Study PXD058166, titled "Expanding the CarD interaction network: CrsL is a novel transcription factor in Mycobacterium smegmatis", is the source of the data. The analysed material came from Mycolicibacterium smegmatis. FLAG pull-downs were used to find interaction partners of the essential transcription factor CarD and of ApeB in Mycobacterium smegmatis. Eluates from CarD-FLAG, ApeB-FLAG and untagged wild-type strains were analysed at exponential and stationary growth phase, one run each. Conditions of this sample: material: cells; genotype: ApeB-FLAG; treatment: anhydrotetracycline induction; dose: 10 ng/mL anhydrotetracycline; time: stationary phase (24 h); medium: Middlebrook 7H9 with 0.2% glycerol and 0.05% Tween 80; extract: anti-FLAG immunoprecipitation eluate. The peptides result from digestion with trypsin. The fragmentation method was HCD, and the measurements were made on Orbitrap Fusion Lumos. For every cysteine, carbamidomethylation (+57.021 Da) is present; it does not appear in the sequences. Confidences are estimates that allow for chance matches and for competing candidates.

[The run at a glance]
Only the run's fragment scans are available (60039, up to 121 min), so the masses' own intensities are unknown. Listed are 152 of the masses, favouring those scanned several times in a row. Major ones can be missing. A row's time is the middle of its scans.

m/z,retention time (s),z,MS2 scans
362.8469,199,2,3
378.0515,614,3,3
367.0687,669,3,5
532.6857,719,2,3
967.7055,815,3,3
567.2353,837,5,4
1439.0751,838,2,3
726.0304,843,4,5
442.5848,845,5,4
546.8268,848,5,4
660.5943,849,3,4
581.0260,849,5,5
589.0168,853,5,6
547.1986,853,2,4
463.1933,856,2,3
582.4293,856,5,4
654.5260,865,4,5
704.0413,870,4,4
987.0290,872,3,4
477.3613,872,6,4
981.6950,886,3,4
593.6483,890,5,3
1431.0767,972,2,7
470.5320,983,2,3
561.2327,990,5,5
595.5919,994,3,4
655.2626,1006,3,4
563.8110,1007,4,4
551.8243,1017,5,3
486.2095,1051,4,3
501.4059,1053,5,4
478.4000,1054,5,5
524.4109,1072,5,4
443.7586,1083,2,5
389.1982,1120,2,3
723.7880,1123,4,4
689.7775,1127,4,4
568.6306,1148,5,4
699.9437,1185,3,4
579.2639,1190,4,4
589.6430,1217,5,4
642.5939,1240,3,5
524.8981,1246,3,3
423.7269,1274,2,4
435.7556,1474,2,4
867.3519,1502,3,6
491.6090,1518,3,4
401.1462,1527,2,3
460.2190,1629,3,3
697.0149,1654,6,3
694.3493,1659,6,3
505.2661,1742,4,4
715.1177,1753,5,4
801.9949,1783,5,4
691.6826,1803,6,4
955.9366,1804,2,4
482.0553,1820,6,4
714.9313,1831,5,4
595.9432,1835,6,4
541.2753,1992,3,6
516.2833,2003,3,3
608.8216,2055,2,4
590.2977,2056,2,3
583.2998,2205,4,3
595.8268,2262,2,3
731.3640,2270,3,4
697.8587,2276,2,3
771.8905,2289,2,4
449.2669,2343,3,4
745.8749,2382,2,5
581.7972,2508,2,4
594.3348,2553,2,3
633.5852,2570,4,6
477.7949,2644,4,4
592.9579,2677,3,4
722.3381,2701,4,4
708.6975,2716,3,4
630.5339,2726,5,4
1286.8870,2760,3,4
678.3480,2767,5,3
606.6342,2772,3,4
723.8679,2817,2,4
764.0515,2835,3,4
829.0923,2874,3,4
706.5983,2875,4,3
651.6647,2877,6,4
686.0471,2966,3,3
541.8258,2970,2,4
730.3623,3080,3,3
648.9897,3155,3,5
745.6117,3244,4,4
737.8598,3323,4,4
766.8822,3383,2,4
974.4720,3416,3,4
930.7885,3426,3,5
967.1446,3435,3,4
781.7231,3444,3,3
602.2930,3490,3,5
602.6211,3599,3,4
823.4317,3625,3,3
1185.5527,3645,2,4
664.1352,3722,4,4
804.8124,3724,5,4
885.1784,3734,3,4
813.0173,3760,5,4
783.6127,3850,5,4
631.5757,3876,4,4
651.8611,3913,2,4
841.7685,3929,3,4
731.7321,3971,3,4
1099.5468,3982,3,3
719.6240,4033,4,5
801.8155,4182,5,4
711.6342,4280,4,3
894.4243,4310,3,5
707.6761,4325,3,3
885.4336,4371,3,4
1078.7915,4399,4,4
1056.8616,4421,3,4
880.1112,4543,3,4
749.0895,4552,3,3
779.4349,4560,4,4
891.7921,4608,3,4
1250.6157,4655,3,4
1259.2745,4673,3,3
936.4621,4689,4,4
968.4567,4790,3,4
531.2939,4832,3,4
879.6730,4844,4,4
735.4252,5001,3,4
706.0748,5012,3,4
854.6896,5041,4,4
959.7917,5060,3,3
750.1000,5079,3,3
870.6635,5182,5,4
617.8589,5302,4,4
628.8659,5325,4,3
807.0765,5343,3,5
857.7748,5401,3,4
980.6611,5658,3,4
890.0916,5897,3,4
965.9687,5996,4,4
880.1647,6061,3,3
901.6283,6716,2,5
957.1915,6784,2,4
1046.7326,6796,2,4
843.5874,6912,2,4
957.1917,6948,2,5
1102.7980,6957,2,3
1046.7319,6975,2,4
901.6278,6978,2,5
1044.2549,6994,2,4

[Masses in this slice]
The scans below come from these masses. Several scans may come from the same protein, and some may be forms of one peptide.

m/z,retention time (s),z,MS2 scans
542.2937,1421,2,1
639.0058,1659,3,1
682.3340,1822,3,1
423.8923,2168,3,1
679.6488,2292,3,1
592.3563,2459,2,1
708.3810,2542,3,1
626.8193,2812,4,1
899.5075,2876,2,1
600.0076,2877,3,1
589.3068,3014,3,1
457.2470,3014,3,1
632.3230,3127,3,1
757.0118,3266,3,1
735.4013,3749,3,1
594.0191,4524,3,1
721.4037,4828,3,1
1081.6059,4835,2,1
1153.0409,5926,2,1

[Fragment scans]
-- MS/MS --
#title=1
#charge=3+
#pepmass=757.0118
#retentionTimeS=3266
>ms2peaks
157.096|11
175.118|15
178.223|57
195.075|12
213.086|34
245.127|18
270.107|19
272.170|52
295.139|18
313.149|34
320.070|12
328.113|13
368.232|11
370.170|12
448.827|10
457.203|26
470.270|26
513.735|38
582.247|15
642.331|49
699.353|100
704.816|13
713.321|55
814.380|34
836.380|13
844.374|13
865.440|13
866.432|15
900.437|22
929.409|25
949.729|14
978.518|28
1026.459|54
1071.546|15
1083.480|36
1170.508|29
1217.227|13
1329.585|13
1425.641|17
Plausible peptides:
- (+42.01)-TSGPSQPFPSASGPDDGPSWPR	90%
Marked peaks: 175.118 y1, 213.086 b2-H2O, 245.127 PF internal, 270.107 b3-H2O, 272.170 y2, 295.139 PSQ-H2O internal, 313.149 PSQ internal, 328.113 PDD internal, 370.170 GPSQ internal, 513.735 y9²⁺, 582.247 b6-H2O, 642.331 y5, 699.353 y6, 713.321 y14²⁺, 814.380 y7, 844.374 b8, 929.409 y8, 1026.459 y9, 1083.480 y10, 1170.508 y11, 1425.641 y14

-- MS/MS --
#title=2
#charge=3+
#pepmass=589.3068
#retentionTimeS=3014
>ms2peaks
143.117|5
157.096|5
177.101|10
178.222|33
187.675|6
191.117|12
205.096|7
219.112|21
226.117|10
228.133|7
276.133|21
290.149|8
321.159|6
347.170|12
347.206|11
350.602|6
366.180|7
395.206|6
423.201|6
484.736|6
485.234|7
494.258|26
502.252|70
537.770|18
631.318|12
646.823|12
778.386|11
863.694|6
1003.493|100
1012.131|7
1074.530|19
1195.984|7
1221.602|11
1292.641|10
Plausible peptides:
- VGIGFAFAPQFHPSYK	99%
Marked peaks: 157.096 b2, 177.101 GF-CO internal, 191.117 FA-CO internal, 205.096 GF internal, 219.112 FA internal, 226.117 PQ internal, 228.133 GIG internal, 276.133 QF internal, 290.149 AFA internal, 366.180 FAF internal, 423.201 GFAF internal, 494.258 y4, 502.252 y8²⁺, 537.770 y9²⁺, 631.318 y5, 646.823 y11²⁺, 778.386 y6, 1003.493 y8, 1074.530 y9, 1221.602 y10, 1292.641 y11

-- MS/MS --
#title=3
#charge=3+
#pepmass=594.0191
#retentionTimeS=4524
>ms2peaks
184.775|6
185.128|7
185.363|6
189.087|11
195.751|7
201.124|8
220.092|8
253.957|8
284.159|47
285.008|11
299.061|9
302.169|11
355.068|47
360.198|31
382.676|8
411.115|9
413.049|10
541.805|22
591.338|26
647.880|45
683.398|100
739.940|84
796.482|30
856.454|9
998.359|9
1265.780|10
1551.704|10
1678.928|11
Plausible peptides:
- STLLALVAGLLRPDQGR	90%
Marked peaks: 185.128 LA internal, 189.087 b2, 284.159 b3-H2O, 302.169 b3, 360.198 y3, 541.805 y10²⁺, 591.338 y11²⁺, 647.880 y12²⁺, 683.398 y13²⁺, 739.940 y14²⁺, 796.482 y15²⁺

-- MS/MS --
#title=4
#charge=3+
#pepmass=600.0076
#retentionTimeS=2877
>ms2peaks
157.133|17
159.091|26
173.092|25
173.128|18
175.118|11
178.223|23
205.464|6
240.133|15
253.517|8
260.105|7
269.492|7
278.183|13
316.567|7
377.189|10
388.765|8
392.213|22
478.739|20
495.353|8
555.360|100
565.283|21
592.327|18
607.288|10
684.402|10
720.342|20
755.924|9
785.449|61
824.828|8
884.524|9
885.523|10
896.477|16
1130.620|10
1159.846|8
Plausible peptides:
- IAGTNLVSGTVTEPGILR	90%
Marked peaks: 157.133 a2, 175.118 y1, 278.183 y5²⁺, 555.360 y5, 684.402 y6, 785.449 y7, 884.524 y8, 885.523 y8 iso1, 896.477 b10-H2O

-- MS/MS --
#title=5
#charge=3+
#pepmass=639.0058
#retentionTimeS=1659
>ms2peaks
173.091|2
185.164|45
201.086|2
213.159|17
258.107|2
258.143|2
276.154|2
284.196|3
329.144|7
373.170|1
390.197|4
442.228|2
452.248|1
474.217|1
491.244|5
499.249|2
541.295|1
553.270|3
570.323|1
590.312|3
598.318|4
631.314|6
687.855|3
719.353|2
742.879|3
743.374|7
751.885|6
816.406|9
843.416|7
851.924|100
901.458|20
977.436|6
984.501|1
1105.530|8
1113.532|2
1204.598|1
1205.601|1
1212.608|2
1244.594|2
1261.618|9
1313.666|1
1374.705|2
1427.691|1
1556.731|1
Plausible peptides: unidentified

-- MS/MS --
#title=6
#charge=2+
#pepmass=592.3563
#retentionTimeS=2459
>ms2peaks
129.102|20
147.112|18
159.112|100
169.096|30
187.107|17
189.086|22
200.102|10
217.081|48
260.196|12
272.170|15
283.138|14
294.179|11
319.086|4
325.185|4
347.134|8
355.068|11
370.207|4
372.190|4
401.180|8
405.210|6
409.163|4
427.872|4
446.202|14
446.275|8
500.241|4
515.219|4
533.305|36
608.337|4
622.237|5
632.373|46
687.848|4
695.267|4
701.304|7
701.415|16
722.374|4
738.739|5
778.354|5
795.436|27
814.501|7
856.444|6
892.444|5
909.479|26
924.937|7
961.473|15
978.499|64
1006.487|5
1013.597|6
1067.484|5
Plausible peptides:
- AVAQIVLLDNK	90%
Marked peaks: 129.102 y1-H2O, 147.112 y1, 370.207 b4, 701.415 y6, 814.501 y7, 1013.597 y9

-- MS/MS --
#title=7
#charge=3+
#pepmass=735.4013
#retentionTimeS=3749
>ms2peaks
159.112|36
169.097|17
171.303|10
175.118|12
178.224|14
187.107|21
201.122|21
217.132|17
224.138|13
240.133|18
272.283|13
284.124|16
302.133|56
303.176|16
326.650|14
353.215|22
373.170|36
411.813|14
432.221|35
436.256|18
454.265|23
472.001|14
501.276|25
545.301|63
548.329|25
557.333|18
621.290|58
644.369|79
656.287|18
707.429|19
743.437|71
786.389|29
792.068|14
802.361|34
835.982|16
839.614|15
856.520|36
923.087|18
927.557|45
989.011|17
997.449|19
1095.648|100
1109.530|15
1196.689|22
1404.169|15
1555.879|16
Plausible peptides:
- SVDAPDAPGVVTPAALVVLEQR	99%
Marked peaks: 159.112 a2, 169.097 b2-H2O, 175.118 y1, 187.107 b2, 201.122 VT internal, 240.133 PAA internal, 284.124 b3-H2O, 302.133 b3, 303.176 y2, 353.215 PGVV internal, 373.170 b4, 432.221 y3, 454.265 PGVVT internal, 545.301 y4, 548.329 y10²⁺, 644.369 y5, 656.287 b7, 743.437 y6, 856.520 y7, 927.557 y8, 1095.648 y10, 1196.689 y11

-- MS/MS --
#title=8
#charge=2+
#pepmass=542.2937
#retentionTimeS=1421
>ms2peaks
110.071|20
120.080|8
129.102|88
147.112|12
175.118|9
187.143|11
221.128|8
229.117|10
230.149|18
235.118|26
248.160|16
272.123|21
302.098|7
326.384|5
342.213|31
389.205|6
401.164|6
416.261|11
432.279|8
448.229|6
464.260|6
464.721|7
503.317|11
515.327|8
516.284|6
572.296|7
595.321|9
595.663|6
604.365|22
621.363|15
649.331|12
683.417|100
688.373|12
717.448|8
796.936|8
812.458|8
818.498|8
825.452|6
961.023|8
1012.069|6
Plausible peptides:
- GDVEPAVAVAR	99%
Marked peaks: 175.118 y1, 272.123 b3, 342.213 y7²⁺, 401.164 b4, 416.261 y4, 515.327 y5, 683.417 y7, 812.458 y8
Likely co-fragmented peptide: TKPHVNIGTIGHVDHGKTTLTAAITK (5+), giving 147.112 y1, 230.149 b2, 248.160 y2, 432.279 y4, 464.260 b4, 503.317 y5, 604.365 y6, 717.448 y7, 818.498 y8

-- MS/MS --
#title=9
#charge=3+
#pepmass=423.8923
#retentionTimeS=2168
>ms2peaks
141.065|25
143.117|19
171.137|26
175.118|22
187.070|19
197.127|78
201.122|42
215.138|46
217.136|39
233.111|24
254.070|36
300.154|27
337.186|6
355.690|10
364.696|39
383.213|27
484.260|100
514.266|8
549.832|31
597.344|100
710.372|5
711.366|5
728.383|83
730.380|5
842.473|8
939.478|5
Plausible peptides:
- ELADIMLTHAR	99%
Marked peaks: 175.118 y1, 187.070 AD internal, 215.138 a2, 300.154 LAD internal, 355.690 y6-H2O²⁺, 364.696 y6²⁺, 383.213 y3, 484.260 y4, 514.266 y9²⁺, 597.344 y5, 710.372 y6-H2O, 728.383 y6

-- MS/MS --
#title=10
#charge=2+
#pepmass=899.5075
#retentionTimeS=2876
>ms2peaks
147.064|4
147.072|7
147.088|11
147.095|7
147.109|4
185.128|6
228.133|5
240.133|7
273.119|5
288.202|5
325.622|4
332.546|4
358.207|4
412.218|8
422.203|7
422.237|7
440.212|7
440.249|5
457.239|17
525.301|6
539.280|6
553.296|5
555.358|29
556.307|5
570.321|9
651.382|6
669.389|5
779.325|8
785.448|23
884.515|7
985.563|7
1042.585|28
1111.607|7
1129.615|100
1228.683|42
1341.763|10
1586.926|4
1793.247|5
The same neutral mass as scan 4, in a different charge state and at about the same time. Shared peaks include that scan's y5, y7 and y8.
Plausible peptides:
- IAGTNLVSGTVTEPGILR	99%
Marked peaks: 185.128 b2, 228.133 NL internal, 273.119 GTN internal, 288.202 y2, 440.212 b5-NH3, 457.239 b5, 553.296 b6-NH3, 555.358 y5, 556.307 y11-H2O²⁺, 570.321 b6, 651.382 b7-H2O, 669.389 b7, 785.448 y7, 884.515 y8, 985.563 y9, 1042.585 y10, 1111.607 y11-H2O, 1129.615 y11, 1228.683 y12, 1341.763 y13

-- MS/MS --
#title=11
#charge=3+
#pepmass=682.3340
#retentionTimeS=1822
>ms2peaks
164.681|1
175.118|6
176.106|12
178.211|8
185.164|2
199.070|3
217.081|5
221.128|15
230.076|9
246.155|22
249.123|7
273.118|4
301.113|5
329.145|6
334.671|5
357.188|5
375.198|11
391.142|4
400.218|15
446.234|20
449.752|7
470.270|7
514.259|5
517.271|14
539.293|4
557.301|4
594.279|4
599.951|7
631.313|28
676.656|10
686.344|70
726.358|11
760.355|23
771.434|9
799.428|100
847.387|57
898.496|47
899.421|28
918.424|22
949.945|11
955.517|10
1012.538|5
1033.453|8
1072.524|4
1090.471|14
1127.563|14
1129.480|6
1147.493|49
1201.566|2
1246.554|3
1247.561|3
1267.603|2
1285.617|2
Plausible peptides:
- RAEISELVGGDASENAAEAR	99%
Marked peaks: 175.118 y1, 199.070 SE-H2O internal, 217.081 SE internal, 230.076 GGD internal, 246.155 y2, 301.113 GGDA internal, 329.145 VGGD internal, 334.671 b6-H2O²⁺, 357.188 b3, 375.198 y3, 400.218 b7²⁺, 446.234 y4, 449.752 b8²⁺, 470.270 b4, 517.271 y5, 539.293 b5-H2O, 557.301 b5, 631.313 y6, 676.656 prec-NH3³⁺, 686.344 b6, 760.355 y7, 771.434 a7, 799.428 b7, 847.387 y8, 898.496 b8, 918.424 y9, 955.517 b9, 1012.538 b10, 1033.453 y10, 1090.471 y11, 1127.563 b11, 1129.480 y12-H2O, 1147.493 y12, 1246.554 y13, 1247.561 y13 iso1

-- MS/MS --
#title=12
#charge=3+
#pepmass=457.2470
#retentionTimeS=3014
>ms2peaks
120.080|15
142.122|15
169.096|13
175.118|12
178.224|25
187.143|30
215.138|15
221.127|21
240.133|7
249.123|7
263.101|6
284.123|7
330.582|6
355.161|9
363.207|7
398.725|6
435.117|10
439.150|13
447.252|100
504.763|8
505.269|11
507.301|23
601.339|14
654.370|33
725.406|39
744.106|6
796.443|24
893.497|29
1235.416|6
Plausible peptides:
- LTFDPAAFGFKR	99%
Marked peaks: 120.080 imm F, 169.096 PA internal, 175.118 y1, 187.143 a2, 215.138 b2, 221.127 TF-CO internal, 240.133 PAA internal, 249.123 TF internal, 263.101 FD internal, 284.123 DPA internal, 355.161 DPAA internal, 363.207 y6²⁺, 398.725 y7²⁺, 447.252 y8²⁺, 504.763 y9²⁺, 507.301 y4, 654.370 y5, 725.406 y6, 796.443 y7, 893.497 y8

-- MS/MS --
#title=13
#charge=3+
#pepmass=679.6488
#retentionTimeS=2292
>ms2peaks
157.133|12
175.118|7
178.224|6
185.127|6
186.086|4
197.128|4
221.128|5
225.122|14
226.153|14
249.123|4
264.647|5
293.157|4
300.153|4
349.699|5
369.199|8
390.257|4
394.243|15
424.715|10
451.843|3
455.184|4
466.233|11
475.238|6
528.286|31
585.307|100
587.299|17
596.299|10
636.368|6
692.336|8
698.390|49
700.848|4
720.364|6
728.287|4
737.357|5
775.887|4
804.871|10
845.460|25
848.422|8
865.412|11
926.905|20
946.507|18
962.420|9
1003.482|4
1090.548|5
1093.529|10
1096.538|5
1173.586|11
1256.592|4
Plausible peptides:
- LADETGGHYLDQFTNAER	99%
Marked peaks: 157.133 a2, 175.118 y1, 185.127 b2, 300.153 b3, 737.357 y6, 804.871 y14²⁺, 865.412 y7, 926.905 y16²⁺, 962.420 y17²⁺, 1093.529 y9, 1256.592 y10

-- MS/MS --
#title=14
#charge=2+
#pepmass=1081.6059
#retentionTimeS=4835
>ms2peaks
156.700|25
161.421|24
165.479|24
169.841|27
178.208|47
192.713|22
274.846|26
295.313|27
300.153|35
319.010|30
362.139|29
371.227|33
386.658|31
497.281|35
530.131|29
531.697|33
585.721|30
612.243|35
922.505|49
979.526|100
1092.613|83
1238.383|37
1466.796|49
Plausible peptides:
- EIGVPTVFNLLGPLTNPAGPR	90%
Marked peaks: 300.153 b3, 497.281 y5, 922.505 y9, 979.526 y10, 1092.613 y11, 1466.796 y14

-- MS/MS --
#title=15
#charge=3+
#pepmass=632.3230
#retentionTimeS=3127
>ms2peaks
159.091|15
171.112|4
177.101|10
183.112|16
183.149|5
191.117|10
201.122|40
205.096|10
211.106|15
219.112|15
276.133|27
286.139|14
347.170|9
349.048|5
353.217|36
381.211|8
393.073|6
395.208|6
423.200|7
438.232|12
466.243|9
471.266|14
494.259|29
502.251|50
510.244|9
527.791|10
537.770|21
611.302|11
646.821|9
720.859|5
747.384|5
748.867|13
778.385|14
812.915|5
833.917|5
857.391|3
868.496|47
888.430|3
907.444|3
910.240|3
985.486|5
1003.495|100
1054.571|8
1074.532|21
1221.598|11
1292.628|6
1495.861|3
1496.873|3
Compared with scan 2, the neutral mass is about 129.05 Da heavier. The peaks in common include that scan's y6, y8, y8²⁺, y9, y9²⁺, y10, y11 and y11²⁺. Shifted by that mass: scan 2's b2 to 286.139 (b3 here).
Plausible peptides:
- EVGIGFAFAPQFHPSYK	99%
Marked peaks: 171.112 GI internal, 177.101 GF-CO internal, 191.117 FA-CO internal, 201.122 a2, 205.096 GF internal, 211.106 b2-H2O, 219.112 FA internal, 276.133 QF internal, 286.139 b3, 381.211 b4-H2O, 423.200 GFAF internal, 438.232 b5-H2O, 494.259 y4, 502.251 y8²⁺, 510.244 PQFH internal, 537.770 y9²⁺, 611.302 y10²⁺, 646.821 y11²⁺, 748.867 y13²⁺, 778.385 y6, 833.917 y15²⁺, 888.430 y7-H2O, 985.486 y8-H2O, 1003.495 y8, 1074.532 y9, 1221.598 y10, 1292.628 y11

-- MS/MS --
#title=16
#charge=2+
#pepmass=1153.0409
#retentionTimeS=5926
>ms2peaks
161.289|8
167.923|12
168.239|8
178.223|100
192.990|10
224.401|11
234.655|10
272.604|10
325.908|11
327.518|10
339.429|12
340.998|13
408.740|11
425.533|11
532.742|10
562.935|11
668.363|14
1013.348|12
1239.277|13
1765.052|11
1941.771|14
Plausible peptides: no reliable match

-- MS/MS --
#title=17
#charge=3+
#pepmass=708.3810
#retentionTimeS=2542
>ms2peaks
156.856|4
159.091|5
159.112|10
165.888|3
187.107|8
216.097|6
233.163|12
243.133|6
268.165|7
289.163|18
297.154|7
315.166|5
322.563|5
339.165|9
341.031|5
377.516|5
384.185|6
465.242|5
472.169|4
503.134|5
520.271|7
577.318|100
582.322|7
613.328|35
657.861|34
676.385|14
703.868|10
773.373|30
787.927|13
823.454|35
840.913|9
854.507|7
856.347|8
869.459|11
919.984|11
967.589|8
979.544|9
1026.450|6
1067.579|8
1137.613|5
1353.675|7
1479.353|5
Plausible peptides:
- VSVGGTVVADTASGVFVPPHAR	90%
Marked peaks: 159.112 a2, 187.107 b2, 216.097 GGT internal, 268.165 b3-H2O, 289.163 y5²⁺, 315.166 VGGT internal, 577.318 y5, 582.322 b7-H2O, 676.385 y6, 823.454 y7, 979.544 y9, 1137.613 y11, 1353.675 y13

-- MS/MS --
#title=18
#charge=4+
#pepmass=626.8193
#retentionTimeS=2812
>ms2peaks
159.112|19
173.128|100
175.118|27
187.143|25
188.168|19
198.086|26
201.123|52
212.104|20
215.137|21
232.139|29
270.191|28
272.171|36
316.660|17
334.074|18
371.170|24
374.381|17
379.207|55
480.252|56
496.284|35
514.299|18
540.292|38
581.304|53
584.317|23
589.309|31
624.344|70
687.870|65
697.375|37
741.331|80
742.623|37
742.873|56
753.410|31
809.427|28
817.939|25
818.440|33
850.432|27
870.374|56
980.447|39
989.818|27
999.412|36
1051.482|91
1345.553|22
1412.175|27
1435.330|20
Plausible peptides:
- RLPEQPEKLAETLEECTTFGR	99%
Marked peaks: 175.118 y1, 187.143 TL-CO internal, 215.137 TL internal, 232.139 y2, 270.191 b2, 371.170 y6²⁺, 379.207 y3, 480.252 y4, 496.284 b4, 581.304 y5, 624.344 b5, 687.870 b12-H2O²⁺, 741.331 y6, 753.410 b13²⁺, 809.427 b14-NH3²⁺, 817.939 b14²⁺, 818.440 b14²⁺ iso1, 850.432 b7, 870.374 y7, 999.412 y8

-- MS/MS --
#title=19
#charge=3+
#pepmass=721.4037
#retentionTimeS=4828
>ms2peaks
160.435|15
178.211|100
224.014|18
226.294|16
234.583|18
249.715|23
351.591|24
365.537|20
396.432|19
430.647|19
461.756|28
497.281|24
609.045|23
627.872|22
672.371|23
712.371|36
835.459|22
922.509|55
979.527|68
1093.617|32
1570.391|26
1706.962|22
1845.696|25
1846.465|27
The same neutral mass as scan 14, at another charge and at about the same time. The peaks in common include that scan's y5, y9 and y10.
Plausible peptides:
- EIGVPTVFNLLGPLTNPAGPR	60%
- another sequence or form	40%
Marked peaks: 461.756 y9²⁺, 497.281 y5, 672.371 PTVFNL internal, 712.371 y7, 922.509 y9, 979.527 y10

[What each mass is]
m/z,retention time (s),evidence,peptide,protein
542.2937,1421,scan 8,GDVEPAVAVAR,gtf3
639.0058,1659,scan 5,no label,-
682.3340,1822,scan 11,RAEISELVGGDASENAAEAR,trpD
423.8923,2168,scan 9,ELADIMLTHAR,trpD
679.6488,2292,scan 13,LADETGGHYLDQFTNAER,cds1
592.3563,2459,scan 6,AVAQIVLLDNK,ctpE
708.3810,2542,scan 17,VSVGGTVVADTASGVFVPPHAR,Molybdenum import ATP-binding protein ModC (A0QTZ0)
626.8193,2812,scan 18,RLPEQPEKLAETLEECTTFGR,ctpE
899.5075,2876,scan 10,IAGTNLVSGTVTEPGILR,Molybdenum import ATP-binding protein ModC (A0QTZ0)
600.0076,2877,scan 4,IAGTNLVSGTVTEPGILR,Molybdenum import ATP-binding protein ModC (A0QTZ0)
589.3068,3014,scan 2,VGIGFAFAPQFHPSYK,trpD
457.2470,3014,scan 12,LTFDPAAFGFKR,trpD
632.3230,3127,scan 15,EVGIGFAFAPQFHPSYK,trpD
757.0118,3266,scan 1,(+42.01)-TSGPSQPFPSASGPDDGPSWPR,trpD
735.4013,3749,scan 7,SVDAPDAPGVVTPAALVVLEQR,ctpE
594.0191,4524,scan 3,STLLALVAGLLRPDQGR,Molybdenum import ATP-binding protein ModC (A0QTZ0)
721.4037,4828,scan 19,EIGVPTVFNLLGPLTNPAGPR (uncertain),"trpD, if the peptide is right"
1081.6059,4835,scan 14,EIGVPTVFNLLGPLTNPAGPR,trpD
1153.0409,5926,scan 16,no label,-

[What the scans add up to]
- Scans 1, 2, 9, 11, 12, 14 and 15: 7 peptides of Anthranilate phosphoribosyltransferase (trpD, A0R048). These scans cover residues 2-23, 75-85, 165-181, 189-209 and 266-296 of its 364 residues. Scan 19 may belong here too.
- Scans 3, 4, 10 and 17: 3 peptides of Molybdenum import ATP-binding protein ModC (MSMEG_2014, A0QTZ0). These scans cover residues 38-76 and 234-251 of its 361 residues.
- Scans 6, 7 and 18: 3 peptides of Calcium-transporting ATPase CtpE (ctpE, A0R3Y2). These scans cover residues 416-437, 485-505 and 556-566 of its 791 residues.